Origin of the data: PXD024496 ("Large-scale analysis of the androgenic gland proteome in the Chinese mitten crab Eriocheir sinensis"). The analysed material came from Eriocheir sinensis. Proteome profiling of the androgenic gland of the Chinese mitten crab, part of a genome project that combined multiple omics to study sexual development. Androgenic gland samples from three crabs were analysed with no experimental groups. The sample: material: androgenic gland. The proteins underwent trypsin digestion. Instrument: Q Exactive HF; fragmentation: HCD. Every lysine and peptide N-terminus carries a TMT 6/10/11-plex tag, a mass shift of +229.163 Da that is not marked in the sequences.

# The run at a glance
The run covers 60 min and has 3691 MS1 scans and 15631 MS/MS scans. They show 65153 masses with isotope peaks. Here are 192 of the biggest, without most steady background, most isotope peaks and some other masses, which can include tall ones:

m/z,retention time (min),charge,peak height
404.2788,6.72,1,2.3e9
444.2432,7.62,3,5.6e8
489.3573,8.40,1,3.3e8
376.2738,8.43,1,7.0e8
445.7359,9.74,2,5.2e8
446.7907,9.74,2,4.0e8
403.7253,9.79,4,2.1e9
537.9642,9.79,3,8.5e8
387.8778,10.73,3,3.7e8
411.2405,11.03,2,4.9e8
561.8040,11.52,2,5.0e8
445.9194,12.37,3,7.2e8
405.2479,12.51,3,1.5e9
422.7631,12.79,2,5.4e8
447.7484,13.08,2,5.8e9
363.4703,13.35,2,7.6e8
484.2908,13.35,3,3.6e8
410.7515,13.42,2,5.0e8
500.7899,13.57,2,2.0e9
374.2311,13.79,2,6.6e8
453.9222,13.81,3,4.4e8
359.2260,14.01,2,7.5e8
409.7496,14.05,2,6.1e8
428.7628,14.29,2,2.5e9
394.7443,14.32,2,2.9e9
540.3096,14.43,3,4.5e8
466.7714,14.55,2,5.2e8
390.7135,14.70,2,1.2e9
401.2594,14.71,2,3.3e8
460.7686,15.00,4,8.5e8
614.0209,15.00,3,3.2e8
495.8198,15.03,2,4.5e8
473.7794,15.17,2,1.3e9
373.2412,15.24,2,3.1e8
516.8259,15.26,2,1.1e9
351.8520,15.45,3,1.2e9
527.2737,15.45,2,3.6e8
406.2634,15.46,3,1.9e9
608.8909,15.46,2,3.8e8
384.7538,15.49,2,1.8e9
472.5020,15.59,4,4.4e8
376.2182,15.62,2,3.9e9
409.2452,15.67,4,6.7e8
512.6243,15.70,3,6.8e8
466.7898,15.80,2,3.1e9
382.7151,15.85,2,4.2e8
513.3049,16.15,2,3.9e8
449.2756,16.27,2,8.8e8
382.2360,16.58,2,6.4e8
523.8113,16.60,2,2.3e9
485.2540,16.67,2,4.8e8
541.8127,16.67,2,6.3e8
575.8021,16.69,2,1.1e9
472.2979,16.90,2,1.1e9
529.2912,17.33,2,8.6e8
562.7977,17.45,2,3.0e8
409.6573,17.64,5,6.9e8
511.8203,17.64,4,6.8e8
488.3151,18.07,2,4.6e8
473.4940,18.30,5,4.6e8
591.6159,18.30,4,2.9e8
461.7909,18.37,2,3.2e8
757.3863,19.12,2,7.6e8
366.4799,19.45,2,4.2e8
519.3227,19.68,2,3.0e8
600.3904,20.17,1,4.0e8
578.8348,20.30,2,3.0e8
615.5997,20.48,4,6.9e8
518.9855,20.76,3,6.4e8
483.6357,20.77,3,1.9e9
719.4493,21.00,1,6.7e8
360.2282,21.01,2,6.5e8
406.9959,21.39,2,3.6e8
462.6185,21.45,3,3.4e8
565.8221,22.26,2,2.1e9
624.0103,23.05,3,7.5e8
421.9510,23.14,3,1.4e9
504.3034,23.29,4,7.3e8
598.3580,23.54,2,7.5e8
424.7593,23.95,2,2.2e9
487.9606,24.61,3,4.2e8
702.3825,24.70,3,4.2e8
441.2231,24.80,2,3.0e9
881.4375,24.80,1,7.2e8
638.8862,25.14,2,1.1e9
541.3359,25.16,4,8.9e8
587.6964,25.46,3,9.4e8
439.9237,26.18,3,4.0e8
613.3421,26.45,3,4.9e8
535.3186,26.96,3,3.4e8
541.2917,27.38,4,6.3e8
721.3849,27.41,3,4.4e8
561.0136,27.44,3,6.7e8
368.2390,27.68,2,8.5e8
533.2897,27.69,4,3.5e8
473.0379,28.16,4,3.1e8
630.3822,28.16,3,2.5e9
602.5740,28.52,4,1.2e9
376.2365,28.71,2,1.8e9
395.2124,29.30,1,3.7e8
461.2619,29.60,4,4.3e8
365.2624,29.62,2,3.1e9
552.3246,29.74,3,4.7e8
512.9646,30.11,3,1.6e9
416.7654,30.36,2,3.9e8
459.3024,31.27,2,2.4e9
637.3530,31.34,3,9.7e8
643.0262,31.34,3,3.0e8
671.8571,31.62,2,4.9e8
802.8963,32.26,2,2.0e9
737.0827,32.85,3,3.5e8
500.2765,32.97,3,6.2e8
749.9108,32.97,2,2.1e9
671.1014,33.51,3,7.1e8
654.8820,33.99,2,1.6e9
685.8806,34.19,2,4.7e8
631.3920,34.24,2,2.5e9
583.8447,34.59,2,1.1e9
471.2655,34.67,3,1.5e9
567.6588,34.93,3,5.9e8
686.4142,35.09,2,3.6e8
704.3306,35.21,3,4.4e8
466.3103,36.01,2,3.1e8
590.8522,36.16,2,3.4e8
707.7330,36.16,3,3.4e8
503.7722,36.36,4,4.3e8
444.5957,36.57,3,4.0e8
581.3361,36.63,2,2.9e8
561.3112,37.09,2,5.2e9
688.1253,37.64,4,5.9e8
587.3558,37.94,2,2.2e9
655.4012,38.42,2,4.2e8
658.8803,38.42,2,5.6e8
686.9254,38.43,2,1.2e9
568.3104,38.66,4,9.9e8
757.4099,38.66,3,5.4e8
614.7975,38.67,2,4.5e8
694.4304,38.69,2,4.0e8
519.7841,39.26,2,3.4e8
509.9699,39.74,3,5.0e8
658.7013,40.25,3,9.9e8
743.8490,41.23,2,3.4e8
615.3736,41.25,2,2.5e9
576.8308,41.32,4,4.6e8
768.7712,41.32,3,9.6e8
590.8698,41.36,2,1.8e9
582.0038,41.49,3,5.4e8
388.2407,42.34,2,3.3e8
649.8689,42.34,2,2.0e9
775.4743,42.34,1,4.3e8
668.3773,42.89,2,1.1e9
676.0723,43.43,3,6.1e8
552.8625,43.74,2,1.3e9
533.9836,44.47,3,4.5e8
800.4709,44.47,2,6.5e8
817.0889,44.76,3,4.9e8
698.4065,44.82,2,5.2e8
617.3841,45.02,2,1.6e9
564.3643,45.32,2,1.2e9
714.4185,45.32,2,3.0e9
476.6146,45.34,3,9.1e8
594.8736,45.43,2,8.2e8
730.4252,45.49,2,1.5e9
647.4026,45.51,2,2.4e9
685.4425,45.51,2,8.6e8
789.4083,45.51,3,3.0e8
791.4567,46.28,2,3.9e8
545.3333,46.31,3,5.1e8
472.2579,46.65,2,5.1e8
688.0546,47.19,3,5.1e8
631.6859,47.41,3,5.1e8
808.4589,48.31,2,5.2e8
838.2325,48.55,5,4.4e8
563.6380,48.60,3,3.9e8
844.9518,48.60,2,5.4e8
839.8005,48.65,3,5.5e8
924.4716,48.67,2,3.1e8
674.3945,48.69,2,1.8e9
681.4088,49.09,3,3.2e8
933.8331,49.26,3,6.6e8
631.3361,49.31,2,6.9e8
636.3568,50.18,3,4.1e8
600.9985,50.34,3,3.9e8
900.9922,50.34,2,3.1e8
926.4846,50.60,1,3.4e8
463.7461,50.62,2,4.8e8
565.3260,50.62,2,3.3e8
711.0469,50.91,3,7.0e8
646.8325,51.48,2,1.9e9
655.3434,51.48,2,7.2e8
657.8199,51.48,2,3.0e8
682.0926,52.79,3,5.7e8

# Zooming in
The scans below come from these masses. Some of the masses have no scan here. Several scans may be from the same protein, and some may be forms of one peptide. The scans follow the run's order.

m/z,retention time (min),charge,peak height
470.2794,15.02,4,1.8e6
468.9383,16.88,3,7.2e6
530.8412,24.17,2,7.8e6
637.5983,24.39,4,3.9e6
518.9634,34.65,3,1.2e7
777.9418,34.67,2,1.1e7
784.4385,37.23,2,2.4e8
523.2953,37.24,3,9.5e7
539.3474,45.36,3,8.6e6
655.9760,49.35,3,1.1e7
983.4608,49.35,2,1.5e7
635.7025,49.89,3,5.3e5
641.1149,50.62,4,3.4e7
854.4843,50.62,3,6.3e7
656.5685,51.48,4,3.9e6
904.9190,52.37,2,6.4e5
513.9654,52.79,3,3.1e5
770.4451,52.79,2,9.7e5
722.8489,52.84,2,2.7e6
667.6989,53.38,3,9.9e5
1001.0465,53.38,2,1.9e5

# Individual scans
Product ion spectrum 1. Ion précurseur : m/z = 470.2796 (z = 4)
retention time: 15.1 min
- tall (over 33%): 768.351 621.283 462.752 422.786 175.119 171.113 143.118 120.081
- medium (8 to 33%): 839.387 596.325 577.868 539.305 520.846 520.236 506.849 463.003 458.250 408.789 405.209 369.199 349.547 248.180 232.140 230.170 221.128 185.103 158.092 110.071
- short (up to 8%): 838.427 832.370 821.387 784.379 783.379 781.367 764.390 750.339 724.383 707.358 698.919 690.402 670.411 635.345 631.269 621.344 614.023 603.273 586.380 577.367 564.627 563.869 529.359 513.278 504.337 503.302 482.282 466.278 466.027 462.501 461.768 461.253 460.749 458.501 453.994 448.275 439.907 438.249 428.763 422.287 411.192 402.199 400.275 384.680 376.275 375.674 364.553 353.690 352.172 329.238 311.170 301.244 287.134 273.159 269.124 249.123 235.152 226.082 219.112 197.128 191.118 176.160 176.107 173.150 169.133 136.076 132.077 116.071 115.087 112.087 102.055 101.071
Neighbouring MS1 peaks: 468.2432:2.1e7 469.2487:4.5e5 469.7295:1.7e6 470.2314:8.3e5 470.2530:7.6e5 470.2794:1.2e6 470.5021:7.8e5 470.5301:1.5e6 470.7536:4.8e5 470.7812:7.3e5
Ion assignments:
175.12 → y1 +R
232.14 → y2 +G
369.20 → y3 +H
185.10 → y3 2+
482.28 → y4 +I
539.31 → y5 +G
596.33 → y6 +G
724.38 → y7 +Q
838.43 → y8 +N
329.24 → b1 +V
422.79 → b4 2+ +TGK
520.85 → b6 2+ +PV
577.87 → b7 2+ +N
670.41 → b9 2+ +QG
698.92 → b10 2+ +G
158.09 → y1-NH3
352.17 → y3-NH3
707.36 → y7-NH3
690.40 → b10-NH3 2+
301.24 → a1
466.03 → parent-NH3 4+
311.17 → internal-PVN
101.07 → immonium Q
110.07 → immonium H
112.09 → immonium R-NH3
230.17 → intact tag
466.28 → parent-NH3 4+ isotope
Candidate: VTGKPVNQGGIHGR, 99%
Source protein: glutamate dehydrogenase [NAD(P)(+)] (G3M5H4, Eriocheir sinensis)

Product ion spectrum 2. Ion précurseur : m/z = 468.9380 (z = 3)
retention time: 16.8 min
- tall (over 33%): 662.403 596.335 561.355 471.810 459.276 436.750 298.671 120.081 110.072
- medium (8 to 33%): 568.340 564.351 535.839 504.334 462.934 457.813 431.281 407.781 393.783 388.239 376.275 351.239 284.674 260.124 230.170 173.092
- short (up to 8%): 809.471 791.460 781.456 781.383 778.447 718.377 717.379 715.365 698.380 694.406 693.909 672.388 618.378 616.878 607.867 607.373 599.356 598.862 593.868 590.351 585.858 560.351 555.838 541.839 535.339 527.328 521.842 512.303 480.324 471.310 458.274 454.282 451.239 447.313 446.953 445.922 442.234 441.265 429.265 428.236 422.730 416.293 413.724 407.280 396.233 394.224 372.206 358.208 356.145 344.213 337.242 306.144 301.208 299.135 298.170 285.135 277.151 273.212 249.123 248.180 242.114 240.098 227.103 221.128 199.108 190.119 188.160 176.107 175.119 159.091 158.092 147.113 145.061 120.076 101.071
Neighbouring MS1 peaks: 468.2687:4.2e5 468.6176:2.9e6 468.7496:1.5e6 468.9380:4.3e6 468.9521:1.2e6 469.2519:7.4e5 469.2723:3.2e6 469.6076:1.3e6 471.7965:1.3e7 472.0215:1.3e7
Ion assignments:
376.28 → y1 +K
447.31 → y2 +A
504.33 → y3 +G
561.36 → y4 +G
662.40 → y5 +T
809.47 → y6 +F
301.21 → b1 +A
388.24 → b2 +S
459.28 → b3 +A
596.34 → b4 +H
298.67 → b4 2+
372.21 → b5 2+ +F
422.73 → b6 2+ +T
451.24 → b7 2+ +G
791.46 → y6-H2O
396.23 → y6-H2O 2+
441.27 → b3-H2O
413.72 → b6-H2O 2+
442.23 → b7-H2O 2+
273.21 → a1
431.28 → a3
568.34 → a4
462.93 → parent-H2O 3+
221.13 → internal-FT-CO
249.12 → internal-FT
285.14 → internal-HF
306.14 → internal-FTG
110.07 → immonium H
120.08 → immonium F
230.17 → intact tag
Candidate: ASAHFTGGAK, 99%
Source protein: Glyceraldehyde-3-phosphate dehydrogenase (D7RF64, Eriocheir sinensis)

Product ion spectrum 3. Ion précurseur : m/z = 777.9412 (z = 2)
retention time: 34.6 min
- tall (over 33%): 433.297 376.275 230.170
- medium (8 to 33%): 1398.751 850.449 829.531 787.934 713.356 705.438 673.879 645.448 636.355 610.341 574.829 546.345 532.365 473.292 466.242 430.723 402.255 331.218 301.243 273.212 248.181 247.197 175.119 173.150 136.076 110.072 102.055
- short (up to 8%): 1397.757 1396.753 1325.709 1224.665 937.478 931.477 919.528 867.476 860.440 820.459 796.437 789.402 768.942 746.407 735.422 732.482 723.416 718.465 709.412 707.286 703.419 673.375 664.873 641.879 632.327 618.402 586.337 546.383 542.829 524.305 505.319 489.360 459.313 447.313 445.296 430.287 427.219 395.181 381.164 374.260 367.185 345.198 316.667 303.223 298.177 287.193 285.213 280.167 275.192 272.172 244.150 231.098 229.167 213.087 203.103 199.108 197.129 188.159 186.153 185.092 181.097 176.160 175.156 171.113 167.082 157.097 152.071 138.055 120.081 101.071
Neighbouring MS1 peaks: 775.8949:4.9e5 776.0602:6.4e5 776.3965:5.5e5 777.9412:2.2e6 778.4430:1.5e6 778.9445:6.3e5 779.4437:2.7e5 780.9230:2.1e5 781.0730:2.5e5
Ion assignments:
376.28 → y1 +K
505.32 → y2 +E
618.40 → y3 +I
705.44 → y4 +S
820.46 → y5 +N(+0.98)
919.53 → y6 +V
1224.67 → y9 +AAY
331.22 → b1 +T
402.26 → b2 +A
473.29 → b3 +A
636.36 → b4 +Y
735.42 → b5 +V
850.45 → b6 +N(+0.98)
937.48 → b7 +S
303.22 → a1
374.26 → a2
445.30 → a3
768.94 → parent-H2O 2+
102.06 → immonium E
136.08 → immonium Y
230.17 → intact tag
Candidate: TAAYVN(+0.98)SIEK, 99%
Source protein: glutamate dehydrogenase [NAD(P)(+)] (G3M5H4, Eriocheir sinensis)

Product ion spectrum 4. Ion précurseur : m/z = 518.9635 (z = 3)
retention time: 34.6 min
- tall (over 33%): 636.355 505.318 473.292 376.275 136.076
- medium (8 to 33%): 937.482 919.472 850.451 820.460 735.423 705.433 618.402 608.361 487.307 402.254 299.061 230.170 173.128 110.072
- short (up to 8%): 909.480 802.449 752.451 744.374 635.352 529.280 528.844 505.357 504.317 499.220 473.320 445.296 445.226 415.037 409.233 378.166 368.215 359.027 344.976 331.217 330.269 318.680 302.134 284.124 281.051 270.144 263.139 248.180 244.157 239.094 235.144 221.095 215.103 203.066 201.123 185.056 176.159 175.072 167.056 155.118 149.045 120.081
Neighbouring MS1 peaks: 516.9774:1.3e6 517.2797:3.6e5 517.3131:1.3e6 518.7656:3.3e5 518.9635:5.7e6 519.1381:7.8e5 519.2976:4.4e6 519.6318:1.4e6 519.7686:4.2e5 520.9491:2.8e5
Same neutral mass as scan 3, in a different charge state and at about the same time. Recurring here: scan 3's b5, b6, b7, y1, y2, y3, y4 and y5.
Ion assignments:
376.28 → y1 +K
505.32 → y2 +E
618.40 → y3 +I
705.43 → y4 +S
820.46 → y5 +N(+0.98)
331.22 → b1 +T
402.25 → b2 +A
473.29 → b3 +A
636.36 → b4 +Y
735.42 → b5 +V
850.45 → b6 +N(+0.98)
937.48 → b7 +S
487.31 → y2-H2O
244.16 → y2-H2O 2+
802.45 → y5-H2O
919.47 → b7-H2O
445.30 → a3
608.36 → a4
173.13 → internal-SI-CO
175.07 → internal-N(+0.98)S-CO
185.06 → internal-N(+0.98)S-H2O
201.12 → internal-SI
203.07 → internal-N(+0.98)S
215.10 → internal-VN(+0.98)
235.14 → internal-YV-CO
263.14 → internal-YV
284.12 → internal-VN(+0.98)S-H2O
302.13 → internal-VN(+0.98)S
378.17 → internal-YVN(+0.98)
136.08 → immonium Y
230.17 → intact tag
Candidate: TAAYVN(+0.98)SIEK, 99%
Source protein: glutamate dehydrogenase [NAD(P)(+)] (G3M5H4, Eriocheir sinensis)

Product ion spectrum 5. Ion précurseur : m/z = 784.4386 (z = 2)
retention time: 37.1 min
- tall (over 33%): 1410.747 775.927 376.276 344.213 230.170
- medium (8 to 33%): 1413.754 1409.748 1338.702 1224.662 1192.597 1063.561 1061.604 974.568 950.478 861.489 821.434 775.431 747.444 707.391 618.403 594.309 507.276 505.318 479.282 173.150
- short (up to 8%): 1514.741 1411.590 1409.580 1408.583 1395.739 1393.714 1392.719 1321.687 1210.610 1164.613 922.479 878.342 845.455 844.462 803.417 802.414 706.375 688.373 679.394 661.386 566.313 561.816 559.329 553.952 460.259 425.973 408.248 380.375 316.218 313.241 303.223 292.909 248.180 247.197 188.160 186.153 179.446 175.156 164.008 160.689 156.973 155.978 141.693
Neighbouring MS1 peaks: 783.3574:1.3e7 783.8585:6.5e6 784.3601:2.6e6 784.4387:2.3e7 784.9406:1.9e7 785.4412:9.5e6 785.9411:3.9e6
Ion assignments:
376.28 → y1 +K
505.32 → y2 +E
618.40 → y3 +L
747.44 → y4 +E
861.49 → y5 +N
974.57 → y6 +I
1061.60 → y7 +S
1224.66 → y8 +Y
344.21 → b1 +N
507.28 → b2 +Y
594.31 → b3 +S
707.39 → b4 +I
821.43 → b5 +N
950.48 → b6 +E
1063.56 → b7 +L
1192.60 → b8 +E
844.46 → y5-NH3
803.42 → b5-H2O
316.22 → a1
479.28 → a2
566.31 → a3
679.39 → a4
922.48 → a6
1164.61 → a8
775.43 → parent-H2O 2+
775.93 → parent-NH3 2+
230.17 → intact tag
Candidate: NYSINELEK, 99%
Source protein: glutamate dehydrogenase [NAD(P)(+)] (G3M5H4, Eriocheir sinensis)

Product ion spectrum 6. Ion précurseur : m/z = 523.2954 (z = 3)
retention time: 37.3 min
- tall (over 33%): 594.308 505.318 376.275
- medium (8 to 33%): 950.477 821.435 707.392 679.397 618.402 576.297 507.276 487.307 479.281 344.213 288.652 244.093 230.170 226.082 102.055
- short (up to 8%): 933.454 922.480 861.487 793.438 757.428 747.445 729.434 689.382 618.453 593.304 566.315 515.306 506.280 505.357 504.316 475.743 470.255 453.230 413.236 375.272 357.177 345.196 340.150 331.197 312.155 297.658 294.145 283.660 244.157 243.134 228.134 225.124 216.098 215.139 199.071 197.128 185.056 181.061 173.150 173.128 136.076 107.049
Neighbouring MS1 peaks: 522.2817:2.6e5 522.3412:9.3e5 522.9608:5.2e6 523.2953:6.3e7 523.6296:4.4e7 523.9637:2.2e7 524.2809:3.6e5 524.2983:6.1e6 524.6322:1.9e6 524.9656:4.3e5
The same neutral mass as scan 5, at another charge and at about the same time. Shared peaks include scan 5's b4, b5, b6, y1, y2, y3, y4 and y5.
Ion assignments:
376.28 → y1 +K
505.32 → y2 +E
618.40 → y3 +L
747.45 → y4 +E
861.49 → y5 +N
344.21 → b1 +N
507.28 → b2 +Y
594.31 → b3 +S
707.39 → b4 +I
821.44 → b5 +N
950.48 → b6 +E
487.31 → y2-H2O
244.16 → y2-H2O 2+
729.43 → y4-H2O
576.30 → b3-H2O
689.38 → b4-H2O
933.45 → b6-NH3
479.28 → a2
566.32 → a3
679.40 → a4
793.44 → a5
922.48 → a6
215.14 → internal-EL-CO
216.10 → internal-NE-CO
225.12 → internal-EL-H2O
226.08 → internal-NE-H2O
228.13 → internal-IN
243.13 → internal-EL
244.09 → internal-NE
357.18 → internal-INE
102.06 → immonium E
136.08 → immonium Y
230.17 → intact tag
Candidate: NYSINELEK, 99%
Source protein: glutamate dehydrogenase [NAD(P)(+)] (G3M5H4, Eriocheir sinensis)

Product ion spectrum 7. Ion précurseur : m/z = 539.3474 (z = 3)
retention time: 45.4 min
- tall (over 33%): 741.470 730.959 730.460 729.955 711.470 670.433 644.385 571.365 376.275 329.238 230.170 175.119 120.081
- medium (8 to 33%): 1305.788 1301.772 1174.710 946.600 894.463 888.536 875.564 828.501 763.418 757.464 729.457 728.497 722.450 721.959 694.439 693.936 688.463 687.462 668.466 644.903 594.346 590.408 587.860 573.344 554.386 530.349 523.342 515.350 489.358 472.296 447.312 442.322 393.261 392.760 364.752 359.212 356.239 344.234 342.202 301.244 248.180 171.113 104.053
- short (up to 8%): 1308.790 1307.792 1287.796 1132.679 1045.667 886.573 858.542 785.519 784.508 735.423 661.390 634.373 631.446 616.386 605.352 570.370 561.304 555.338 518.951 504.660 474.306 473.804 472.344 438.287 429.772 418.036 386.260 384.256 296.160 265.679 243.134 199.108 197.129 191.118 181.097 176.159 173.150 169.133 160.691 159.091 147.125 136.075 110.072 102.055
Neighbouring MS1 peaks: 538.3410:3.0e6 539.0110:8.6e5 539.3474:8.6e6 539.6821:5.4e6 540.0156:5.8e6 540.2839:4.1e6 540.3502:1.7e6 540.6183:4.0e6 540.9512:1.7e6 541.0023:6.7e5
Ion assignments:
175.12 → y1 +R
631.45 → y3 +VK
728.50 → y4 +P
364.75 → y4 2+
875.56 → y5 +F
438.29 → y5 2+
946.60 → y6 +A
473.80 → y6 2+
1045.67 → y7 +V
523.34 → y7 2+
1174.71 → y8 +E
587.86 → y8 2+
1287.80 → y9 +L
329.24 → b1 +V
442.32 → b2 +L
571.37 → b3 +E
670.43 → b4 +V
741.47 → b5 +A
888.54 → b6 +F
515.35 → y2-NH3
711.47 → y4-NH3
356.24 → y4-NH3 2+
858.54 → y5-NH3
429.77 → y5-NH3 2+
301.24 → a1
342.20 → internal-LEV
554.39 → internal-PVK
102.06 → immonium E
120.08 → immonium F
230.17 → intact tag
Candidate: VLEVAFPVKR, 99%
Source protein: glutamate dehydrogenase [NAD(P)(+)] (G3M5H4, Eriocheir sinensis)

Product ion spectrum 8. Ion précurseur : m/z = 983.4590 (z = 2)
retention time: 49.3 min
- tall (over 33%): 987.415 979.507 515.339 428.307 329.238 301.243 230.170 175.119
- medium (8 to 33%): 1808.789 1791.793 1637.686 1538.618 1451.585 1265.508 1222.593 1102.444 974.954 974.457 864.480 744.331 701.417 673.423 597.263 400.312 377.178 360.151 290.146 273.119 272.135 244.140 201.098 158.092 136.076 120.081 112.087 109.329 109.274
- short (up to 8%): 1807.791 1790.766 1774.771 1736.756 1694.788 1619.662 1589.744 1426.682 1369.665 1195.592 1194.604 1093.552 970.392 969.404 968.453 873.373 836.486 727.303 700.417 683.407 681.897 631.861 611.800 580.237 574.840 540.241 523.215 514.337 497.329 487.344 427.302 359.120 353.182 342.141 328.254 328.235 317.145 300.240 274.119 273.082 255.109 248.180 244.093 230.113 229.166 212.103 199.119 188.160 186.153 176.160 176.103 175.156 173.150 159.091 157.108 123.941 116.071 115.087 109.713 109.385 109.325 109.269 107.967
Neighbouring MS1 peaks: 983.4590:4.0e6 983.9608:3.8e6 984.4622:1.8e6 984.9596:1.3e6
Ion assignments:
175.12 → y1 +R
290.15 → y2 +N(+0.98)
377.18 → y3 +S
540.24 → y4 +Y
597.26 → y5 +G
744.33 → y6 +F
873.37 → y7 +E
987.42 → y8 +N
1102.44 → y9 +D
1265.51 → y10 +Y
1451.59 → y11 +W
1538.62 → y12 +S
1637.69 → y13 +V
329.24 → b1 +V
428.31 → b2 +V
515.34 → b3 +S
701.42 → b4 +W
864.48 → b5 +Y
979.51 → b6 +D
1093.55 → b7 +N
1222.59 → b8 +E
1369.67 → b9 +F
1426.68 → b10 +G
1589.74 → b11 +Y
1791.79 → b13 +SN(+0.98)
157.11 → y1-H2O
158.09 → y1-NH3
272.14 → y2-H2O
273.12 → y2-NH3
360.15 → y3-NH3
523.22 → y4-NH3
580.24 → y5-NH3
727.30 → y6-NH3
969.40 → y8-H2O
970.39 → y8-NH3
1619.66 → y13-H2O
497.33 → b3-H2O
683.41 → b4-H2O
1774.77 → b13-NH3
301.24 → a1
400.31 → a2
487.34 → a3
673.42 → a4
836.49 → a5
1194.60 → a8
974.46 → parent-H2O 2+
974.95 → parent-NH3 2+
244.09 → internal-NE
274.12 → internal-SW
359.12 → internal-DNE
112.09 → immonium R-NH3
120.08 → immonium F
136.08 → immonium Y
159.09 → immonium W
230.17 → intact tag
Candidate: VVSWYDNEFGYSN(+0.98)R, 99%
Source protein: Glyceraldehyde-3-phosphate dehydrogenase (D7RF64, Eriocheir sinensis)

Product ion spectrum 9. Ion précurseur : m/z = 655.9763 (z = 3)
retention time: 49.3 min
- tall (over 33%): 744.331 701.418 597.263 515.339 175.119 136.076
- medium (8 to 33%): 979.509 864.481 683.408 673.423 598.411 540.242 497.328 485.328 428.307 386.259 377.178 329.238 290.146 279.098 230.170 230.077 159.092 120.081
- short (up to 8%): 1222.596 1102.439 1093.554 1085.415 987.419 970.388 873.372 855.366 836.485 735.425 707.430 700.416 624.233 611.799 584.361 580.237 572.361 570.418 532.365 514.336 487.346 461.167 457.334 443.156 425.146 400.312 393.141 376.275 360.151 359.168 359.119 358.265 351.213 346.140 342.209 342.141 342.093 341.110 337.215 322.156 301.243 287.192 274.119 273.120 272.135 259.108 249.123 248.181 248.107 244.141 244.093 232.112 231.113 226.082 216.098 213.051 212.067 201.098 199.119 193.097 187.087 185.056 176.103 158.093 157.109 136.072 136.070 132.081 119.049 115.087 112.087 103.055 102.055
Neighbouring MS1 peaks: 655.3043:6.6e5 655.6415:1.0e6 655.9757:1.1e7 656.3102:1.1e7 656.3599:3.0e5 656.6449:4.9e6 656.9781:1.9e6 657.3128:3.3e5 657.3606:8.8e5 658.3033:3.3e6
The same neutral mass as scan 8, at another charge and at about the same time. Recurring here: that scan's y2, y3, y4, y5, y6, y7, y8 and y9.
Ion assignments:
175.12 → y1 +R
290.15 → y2 +N(+0.98)
377.18 → y3 +S
540.24 → y4 +Y
597.26 → y5 +G
744.33 → y6 +F
873.37 → y7 +E
987.42 → y8 +N
1102.44 → y9 +D
329.24 → b1 +V
428.31 → b2 +V
515.34 → b3 +S
701.42 → b4 +W
864.48 → b5 +Y
979.51 → b6 +D
1093.55 → b7 +N
1222.60 → b8 +E
157.11 → y1-H2O
158.09 → y1-NH3
272.14 → y2-H2O
273.12 → y2-NH3
359.17 → y3-H2O
360.15 → y3-NH3
580.24 → y5-NH3
855.37 → y7-H2O
970.39 → y8-NH3
1085.42 → y9-NH3
497.33 → b3-H2O
683.41 → b4-H2O
301.24 → a1
400.31 → a2
487.35 → a3
673.42 → a4
836.49 → a5
216.10 → internal-NE-CO
226.08 → internal-NE-H2O
230.08 → internal-DN
244.09 → internal-NE
274.12 → internal-SW
279.10 → internal-YD
341.11 → internal-DNE-H2O
359.12 → internal-DNE
393.14 → internal-YDN
102.06 → immonium E
112.09 → immonium R-NH3
120.08 → immonium F
136.08 → immonium Y
159.09 → immonium W
230.17 → intact tag
Candidate: VVSWYDNEFGYSN(+0.98)R, 99%
Source protein: Glyceraldehyde-3-phosphate dehydrogenase (D7RF64, Eriocheir sinensis)

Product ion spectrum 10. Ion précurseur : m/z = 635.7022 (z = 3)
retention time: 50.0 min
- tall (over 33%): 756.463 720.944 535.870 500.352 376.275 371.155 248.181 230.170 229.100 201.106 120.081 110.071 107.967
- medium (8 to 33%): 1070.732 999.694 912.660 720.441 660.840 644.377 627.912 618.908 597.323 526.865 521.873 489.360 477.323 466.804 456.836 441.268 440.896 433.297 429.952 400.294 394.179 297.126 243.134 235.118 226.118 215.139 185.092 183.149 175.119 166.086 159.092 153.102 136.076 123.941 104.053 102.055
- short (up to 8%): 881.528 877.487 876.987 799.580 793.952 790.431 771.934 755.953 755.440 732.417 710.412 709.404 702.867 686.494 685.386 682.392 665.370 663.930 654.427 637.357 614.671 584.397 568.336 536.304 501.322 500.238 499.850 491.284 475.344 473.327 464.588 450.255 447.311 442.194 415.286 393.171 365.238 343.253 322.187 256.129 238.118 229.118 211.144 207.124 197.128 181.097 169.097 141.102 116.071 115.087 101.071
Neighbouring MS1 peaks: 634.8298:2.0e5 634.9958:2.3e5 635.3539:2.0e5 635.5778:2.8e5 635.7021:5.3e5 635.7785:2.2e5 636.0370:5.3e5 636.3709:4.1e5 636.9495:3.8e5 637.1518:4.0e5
Ion assignments:
166.09 → y1 +F
297.13 → y2 +M
394.18 → y3 +P
686.49 → b2 +KV
799.58 → b3 +I
400.29 → b3 2+
912.66 → b4 +I
456.84 → b4 2+
999.69 → b5 +S
500.35 → b5 2+
1070.73 → b6 +A
535.87 → b6 2+
584.40 → b7 2+ +P
627.91 → b8 2+ +S
720.94 → b10 2+ +AD
756.46 → b11 2+ +A
526.87 → b6-H2O 2+
618.91 → b8-H2O 2+
654.43 → b9-H2O 2+
238.12 → internal-SAP-H2O
256.13 → internal-SAP
371.16 → internal-PSAD
442.19 → internal-PSADA
104.05 → immonium M
120.08 → immonium F
230.17 → intact tag
Candidate: KVIISAPSADAPMF, 99%
Source protein: Glyceraldehyde-3-phosphate dehydrogenase (D7RF64, Eriocheir sinensis)

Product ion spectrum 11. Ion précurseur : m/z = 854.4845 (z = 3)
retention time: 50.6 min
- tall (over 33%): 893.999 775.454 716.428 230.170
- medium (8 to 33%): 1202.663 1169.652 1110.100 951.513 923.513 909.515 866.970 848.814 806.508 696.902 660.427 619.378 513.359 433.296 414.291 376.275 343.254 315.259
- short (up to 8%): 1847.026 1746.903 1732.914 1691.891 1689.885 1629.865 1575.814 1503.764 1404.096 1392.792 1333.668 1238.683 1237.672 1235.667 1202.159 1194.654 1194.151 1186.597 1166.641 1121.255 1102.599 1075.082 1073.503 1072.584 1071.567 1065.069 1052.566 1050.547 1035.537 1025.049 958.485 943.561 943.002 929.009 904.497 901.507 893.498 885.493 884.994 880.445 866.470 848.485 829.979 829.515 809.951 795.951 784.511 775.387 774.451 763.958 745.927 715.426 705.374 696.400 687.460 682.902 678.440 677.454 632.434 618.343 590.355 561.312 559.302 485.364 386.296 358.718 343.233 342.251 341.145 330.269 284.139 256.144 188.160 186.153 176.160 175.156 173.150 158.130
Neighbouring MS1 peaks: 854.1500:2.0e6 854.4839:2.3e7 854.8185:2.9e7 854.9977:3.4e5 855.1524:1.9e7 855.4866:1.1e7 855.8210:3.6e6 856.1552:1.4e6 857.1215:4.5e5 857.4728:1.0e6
Ion assignments:
376.28 → y1 +K
433.30 → y2 +G
619.38 → y3 +W
716.43 → y4 +P
358.72 → y4 2+
829.52 → y5 +I
943.56 → y6 +N
1169.65 → y8 +PE
763.96 → y9 2+ +K
894.00 → y11 2+ +EM
951.51 → y12 2+ +N(+0.98)
1025.05 → y13 2+ +F
1110.10 → y15 2+ +AV
343.25 → b1 +I
414.29 → b2 +A
513.36 → b3 +V
660.43 → b4 +F
775.45 → b5 +N(+0.98)
904.50 → b6 +E
1035.54 → b7 +M
1392.79 → b8 +K
696.90 → b8 2+
809.95 → b10 2+ +PE
866.97 → b11 2+ +N
923.51 → b12 2+ +I
1065.07 → b14 2+ +PW
884.99 → y11-H2O 2+
885.49 → y11-NH3 2+
943.00 → y12-NH3 2+
315.26 → a1
386.30 → a2
485.36 → a3
632.43 → a4
848.49 → parent-H2O 3+
848.81 → parent-NH3 3+
256.14 → internal-PW-CO
284.14 → internal-PW
341.15 → internal-PEN
618.34 → internal-EMK
230.17 → intact tag
Candidate: IAVFN(+0.98)EMKPENIPWGK, 99%
Source protein: Glyceraldehyde-3-phosphate dehydrogenase (D7RF64, Eriocheir sinensis)

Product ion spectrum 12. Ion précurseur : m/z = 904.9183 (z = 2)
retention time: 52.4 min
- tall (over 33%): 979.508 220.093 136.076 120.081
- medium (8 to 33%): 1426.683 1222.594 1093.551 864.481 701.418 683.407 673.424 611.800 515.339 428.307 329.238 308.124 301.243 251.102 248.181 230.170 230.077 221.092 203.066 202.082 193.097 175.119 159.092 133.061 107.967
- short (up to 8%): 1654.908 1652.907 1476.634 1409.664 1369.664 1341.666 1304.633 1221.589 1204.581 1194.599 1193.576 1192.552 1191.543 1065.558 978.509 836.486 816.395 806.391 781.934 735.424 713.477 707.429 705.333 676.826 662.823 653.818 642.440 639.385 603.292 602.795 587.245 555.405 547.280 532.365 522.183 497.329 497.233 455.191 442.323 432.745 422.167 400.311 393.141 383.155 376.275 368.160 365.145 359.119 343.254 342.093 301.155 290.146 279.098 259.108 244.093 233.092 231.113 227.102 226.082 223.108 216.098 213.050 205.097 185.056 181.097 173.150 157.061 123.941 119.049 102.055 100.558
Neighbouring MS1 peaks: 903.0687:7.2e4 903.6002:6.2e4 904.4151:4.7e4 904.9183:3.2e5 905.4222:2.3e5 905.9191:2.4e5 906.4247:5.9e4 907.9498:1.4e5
Compared with scan 8, this peptide measures about 157.08 Da lighter. The peaks in common include that scan's b3, b4, b5, b6, b7, b8, b9 and b10. Moved by the same mass: scan 8's y2 to 133.06 (y1 here), y3 to 220.09 (y2 here), y4 to 383.16 (y3 here), y6 to 587.25 (y5 here).
Ion assignments:
133.06 → y1 +N
220.09 → y2 +S
383.16 → y3 +Y
587.25 → y5 +FG
329.24 → b1 +V
428.31 → b2 +V
515.34 → b3 +S
701.42 → b4 +W
864.48 → b5 +Y
979.51 → b6 +D
1093.55 → b7 +N
1222.59 → b8 +E
1369.66 → b9 +F
1426.68 → b10 +G
202.08 → y2-H2O
203.07 → y2-NH3
365.15 → y3-H2O
422.17 → y4-H2O
497.33 → b3-H2O
683.41 → b4-H2O
1204.58 → b8-H2O
1409.66 → b10-NH3
301.24 → a1
400.31 → a2
673.42 → a4
836.49 → a5
1065.56 → a7
1194.60 → a8
1341.67 → a9
193.10 → internal-GY-CO
205.10 → internal-FG
216.10 → internal-NE-CO
221.09 → internal-GY
223.11 → internal-YS-CO
226.08 → internal-NE-H2O
230.08 → internal-DN
233.09 → internal-YS-H2O
244.09 → internal-NE
251.10 → internal-YS
279.10 → internal-YD
308.12 → internal-GYS
359.12 → internal-DNE
368.16 → internal-FGY
393.14 → internal-YDN
455.19 → internal-FGYS
522.18 → internal-YDNE
102.06 → immonium E
120.08 → immonium F
136.08 → immonium Y
159.09 → immonium W
230.17 → intact tag
Candidate: VVSWYDNEFGYSN, 99%
Source protein: Glyceraldehyde-3-phosphate dehydrogenase (D7RF64, Eriocheir sinensis)

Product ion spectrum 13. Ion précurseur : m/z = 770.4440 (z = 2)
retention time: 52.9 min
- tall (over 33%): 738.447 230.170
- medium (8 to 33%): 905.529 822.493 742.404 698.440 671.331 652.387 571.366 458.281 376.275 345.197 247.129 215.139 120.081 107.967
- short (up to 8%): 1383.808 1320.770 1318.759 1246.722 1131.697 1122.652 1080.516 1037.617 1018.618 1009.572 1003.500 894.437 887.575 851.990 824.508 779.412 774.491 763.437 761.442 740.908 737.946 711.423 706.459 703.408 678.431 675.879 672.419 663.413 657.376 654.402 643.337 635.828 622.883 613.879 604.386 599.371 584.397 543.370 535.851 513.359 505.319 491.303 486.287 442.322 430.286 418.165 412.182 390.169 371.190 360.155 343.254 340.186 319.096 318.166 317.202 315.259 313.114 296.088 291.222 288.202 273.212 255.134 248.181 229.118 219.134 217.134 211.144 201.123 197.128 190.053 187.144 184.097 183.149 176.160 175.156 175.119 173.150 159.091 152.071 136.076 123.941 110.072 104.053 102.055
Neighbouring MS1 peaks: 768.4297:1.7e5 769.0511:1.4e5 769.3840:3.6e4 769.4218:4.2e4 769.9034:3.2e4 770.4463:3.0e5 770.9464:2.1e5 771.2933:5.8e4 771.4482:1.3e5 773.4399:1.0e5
Ion assignments:
376.28 → y1 +K
505.32 → y2 +E
652.39 → y3 +F
822.49 → y5 +GI
345.20 → b1 +D
458.28 → b2 +L
571.37 → b3 +L
905.53 → y6-CH4SO
1018.62 → y7-CH4SO
1131.70 → y8-CH4SO
654.40 → b4-CH4SO
711.42 → b5-CH4SO
824.51 → b6-CH4SO
317.20 → a1
430.29 → a2
543.37 → a3
738.45 → parent-CH4SO 2+
761.44 → parent-H2O 2+
102.06 → immonium E
104.05 → immonium M
120.08 → immonium F
230.17 → intact tag
Candidate: DLLM(+15.99)GIFEK, 99%
Source protein: RNA helicase (A0A0D3L497, Eriocheir sinensis)

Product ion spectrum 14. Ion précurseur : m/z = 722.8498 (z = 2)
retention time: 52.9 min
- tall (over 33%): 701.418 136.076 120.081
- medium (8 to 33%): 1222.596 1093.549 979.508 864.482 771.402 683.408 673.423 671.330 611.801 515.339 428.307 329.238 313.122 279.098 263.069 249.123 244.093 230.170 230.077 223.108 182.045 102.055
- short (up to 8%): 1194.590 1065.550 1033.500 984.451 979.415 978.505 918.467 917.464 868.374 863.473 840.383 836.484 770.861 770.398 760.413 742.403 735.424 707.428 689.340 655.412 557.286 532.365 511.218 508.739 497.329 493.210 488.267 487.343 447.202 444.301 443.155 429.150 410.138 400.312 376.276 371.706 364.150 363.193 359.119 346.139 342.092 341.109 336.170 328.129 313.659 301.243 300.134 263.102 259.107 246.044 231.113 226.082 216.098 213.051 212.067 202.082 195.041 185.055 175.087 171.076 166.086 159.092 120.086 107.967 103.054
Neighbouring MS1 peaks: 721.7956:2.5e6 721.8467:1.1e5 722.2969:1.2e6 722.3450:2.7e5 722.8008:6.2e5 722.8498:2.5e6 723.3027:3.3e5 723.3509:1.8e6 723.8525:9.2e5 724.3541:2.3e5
Compared with scan 12, this peptide measures about 364.14 Da lighter. The peaks in common include scan 12's b1, b2, b3, b4, b5, b6, b7 and b8. Moved by the same mass: scan 12's y5 to 223.11 (y2 here).
Ion assignments:
223.11 → y2 +FG
329.24 → b1 +V
428.31 → b2 +V
515.34 → b3 +S
701.42 → b4 +W
864.48 → b5 +Y
979.51 → b6 +D
1093.55 → b7 +N
1222.60 → b8 +E
497.33 → b3-H2O
683.41 → b4-H2O
301.24 → a1
400.31 → a2
487.34 → a3
673.42 → a4
836.48 → a5
1065.55 → a7
202.08 → internal-DN-CO
216.10 → internal-NE-CO
226.08 → internal-NE-H2O
230.08 → internal-DN
244.09 → internal-NE
279.10 → internal-YD
341.11 → internal-DNE-H2O
359.12 → internal-DNE
102.06 → immonium E
120.08 → immonium F
136.08 → immonium Y
159.09 → immonium W
230.17 → intact tag
Candidate: VVSWYDNEFG, 99%
Source protein: Glyceraldehyde-3-phosphate dehydrogenase (D7RF64, Eriocheir sinensis)

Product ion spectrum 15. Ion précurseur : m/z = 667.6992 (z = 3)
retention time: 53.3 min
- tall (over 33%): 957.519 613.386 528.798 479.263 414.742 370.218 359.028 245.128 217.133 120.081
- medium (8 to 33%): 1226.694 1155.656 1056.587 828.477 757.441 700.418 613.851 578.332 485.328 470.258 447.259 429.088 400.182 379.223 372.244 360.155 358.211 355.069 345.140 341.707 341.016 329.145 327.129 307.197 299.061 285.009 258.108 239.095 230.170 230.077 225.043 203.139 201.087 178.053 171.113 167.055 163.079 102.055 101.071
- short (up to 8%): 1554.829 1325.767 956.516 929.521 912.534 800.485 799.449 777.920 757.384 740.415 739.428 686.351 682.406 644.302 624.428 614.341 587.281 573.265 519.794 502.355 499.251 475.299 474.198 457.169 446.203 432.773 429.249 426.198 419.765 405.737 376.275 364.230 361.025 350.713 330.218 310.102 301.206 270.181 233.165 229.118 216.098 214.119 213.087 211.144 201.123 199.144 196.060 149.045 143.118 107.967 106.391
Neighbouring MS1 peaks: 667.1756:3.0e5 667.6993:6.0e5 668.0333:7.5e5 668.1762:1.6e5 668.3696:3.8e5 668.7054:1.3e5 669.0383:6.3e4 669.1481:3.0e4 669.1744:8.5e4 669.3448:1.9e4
Ion assignments:
203.14 → y2 +IA
447.26 → y4 +PF
301.21 → b1 +A
372.24 → b2 +A
485.33 → b3 +L
613.39 → b4 +Q
700.42 → b5 +S
757.44 → b6 +G
828.48 → b7 +A
957.52 → b8 +E
1056.59 → b9 +V
1155.66 → b10 +V
1226.69 → b11 +A
1325.77 → b12 +V
1554.83 → b14 +ND
429.25 → y4-H2O
757.38 → y7-H2O
682.41 → b5-H2O
739.43 → b6-H2O
740.42 → b6-NH3
800.49 → a7
929.52 → a8
216.10 → internal-SGA
258.11 → internal-GAE
270.18 → internal-VVA
327.13 → internal-NDP
329.15 → internal-VND
345.14 → internal-SGAE
358.21 → internal-PFI
360.16 → internal-DPF
400.18 → internal-AVND
426.20 → internal-VNDP
474.20 → internal-NDPF
101.07 → immonium Q
102.06 → immonium E
120.08 → immonium F
230.17 → intact tag
Candidate: AALQSGAEVVAVNDPFIA, 99%
Source protein: Glyceraldehyde-3-phosphate dehydrogenase (D7RF64, Eriocheir sinensis)

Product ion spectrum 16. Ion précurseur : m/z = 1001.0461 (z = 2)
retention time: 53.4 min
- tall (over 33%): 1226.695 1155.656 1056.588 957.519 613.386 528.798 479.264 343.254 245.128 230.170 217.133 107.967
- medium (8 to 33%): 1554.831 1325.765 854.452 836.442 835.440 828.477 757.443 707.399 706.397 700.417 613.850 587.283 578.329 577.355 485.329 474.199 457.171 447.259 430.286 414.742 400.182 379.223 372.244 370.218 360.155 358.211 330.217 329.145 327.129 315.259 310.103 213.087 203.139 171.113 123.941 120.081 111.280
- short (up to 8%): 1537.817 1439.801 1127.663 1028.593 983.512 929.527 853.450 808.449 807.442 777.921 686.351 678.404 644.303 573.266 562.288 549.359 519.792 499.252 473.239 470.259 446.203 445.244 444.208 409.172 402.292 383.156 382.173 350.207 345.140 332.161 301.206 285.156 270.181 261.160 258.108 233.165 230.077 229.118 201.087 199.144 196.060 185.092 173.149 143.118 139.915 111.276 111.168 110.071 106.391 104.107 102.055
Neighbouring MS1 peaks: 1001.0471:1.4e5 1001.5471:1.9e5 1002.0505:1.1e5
The same neutral mass as scan 15, in a different charge state and at about the same time. The peaks in common include that scan's b8, b9, b10, b11, b12, b14, y2 and y4.
Ion assignments:
203.14 → y2 +IA
350.21 → y3 +F
447.26 → y4 +P
562.29 → y5 +D
301.21 → b1 +A
372.24 → b2 +A
485.33 → b3 +L
613.39 → b4 +Q
700.42 → b5 +S
757.44 → b6 +G
828.48 → b7 +A
957.52 → b8 +E
1056.59 → b9 +V
1155.66 → b10 +V
1226.70 → b11 +A
1325.77 → b12 +V
1439.80 → b13 +N
1554.83 → b14 +D
1537.82 → b14-NH3
929.53 → a8
1028.59 → a9
1127.66 → a10
258.11 → internal-GAE
270.18 → internal-VVA
285.16 → internal-AVN
327.13 → internal-NDP
329.15 → internal-VND
345.14 → internal-SGAE
358.21 → internal-PFI
360.16 → internal-DPF
400.18 → internal-AVND
473.24 → internal-DPFI
474.20 → internal-NDPF
102.06 → immonium E
120.08 → immonium F
230.17 → intact tag
Candidate: AALQSGAEVVAVNDPFIA, 99%
Source protein: Glyceraldehyde-3-phosphate dehydrogenase (D7RF64, Eriocheir sinensis)

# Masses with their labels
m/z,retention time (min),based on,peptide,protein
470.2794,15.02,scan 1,VTGKPVNQGGIHGR,glutamate dehydrogenase [NAD(P)(+)] (G3M5H4)
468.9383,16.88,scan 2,ASAHFTGGAK,Glyceraldehyde-3-phosphate dehydrogenase (D7RF64)
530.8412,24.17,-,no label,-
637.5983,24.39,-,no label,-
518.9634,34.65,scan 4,TAAYVN(+0.98)SIEK,glutamate dehydrogenase [NAD(P)(+)] (G3M5H4)
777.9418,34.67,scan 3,TAAYVN(+0.98)SIEK,glutamate dehydrogenase [NAD(P)(+)] (G3M5H4)
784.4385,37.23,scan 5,NYSINELEK,glutamate dehydrogenase [NAD(P)(+)] (G3M5H4)
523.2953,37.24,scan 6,NYSINELEK,glutamate dehydrogenase [NAD(P)(+)] (G3M5H4)
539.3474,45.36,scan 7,VLEVAFPVKR,glutamate dehydrogenase [NAD(P)(+)] (G3M5H4)
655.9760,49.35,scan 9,VVSWYDNEFGYSN(+0.98)R,Glyceraldehyde-3-phosphate dehydrogenase (D7RF64)
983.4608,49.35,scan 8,VVSWYDNEFGYSN(+0.98)R,Glyceraldehyde-3-phosphate dehydrogenase (D7RF64)
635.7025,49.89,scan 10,KVIISAPSADAPMF,Glyceraldehyde-3-phosphate dehydrogenase (D7RF64)
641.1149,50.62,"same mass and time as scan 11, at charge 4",IAVFN(+0.98)EMKPENIPWGK,Glyceraldehyde-3-phosphate dehydrogenase (D7RF64)
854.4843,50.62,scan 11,IAVFN(+0.98)EMKPENIPWGK,Glyceraldehyde-3-phosphate dehydrogenase (D7RF64)
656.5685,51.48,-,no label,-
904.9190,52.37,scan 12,VVSWYDNEFGYSN,Glyceraldehyde-3-phosphate dehydrogenase (D7RF64)
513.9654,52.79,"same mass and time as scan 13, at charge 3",DLLM(+15.99)GIFEK,RNA helicase (A0A0D3L497)
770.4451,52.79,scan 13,DLLM(+15.99)GIFEK,RNA helicase (A0A0D3L497)
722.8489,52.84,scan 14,VVSWYDNEFG,Glyceraldehyde-3-phosphate dehydrogenase (D7RF64)
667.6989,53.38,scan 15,AALQSGAEVVAVNDPFIA,Glyceraldehyde-3-phosphate dehydrogenase (D7RF64)
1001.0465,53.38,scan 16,AALQSGAEVVAVNDPFIA,Glyceraldehyde-3-phosphate dehydrogenase (D7RF64)

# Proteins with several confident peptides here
- Scans 1, 3, 4, 5, 6 and 7: 4 peptides of glutamate dehydrogenase [NAD(P)(+)] (G3M5H4, Eriocheir sinensis). These scans cover residues 120-129, 197-205, 260-273 and 542-551 of its 564 residues.
- Scans 2, 8, 9, 10, 11, 12, 14, 15 and 16: 7 peptides of Glyceraldehyde-3-phosphate dehydrogenase (D7RF64, Eriocheir sinensis). These scans cover residues 19-36, 71-86, 105-128 and 307-320 of its 333 residues.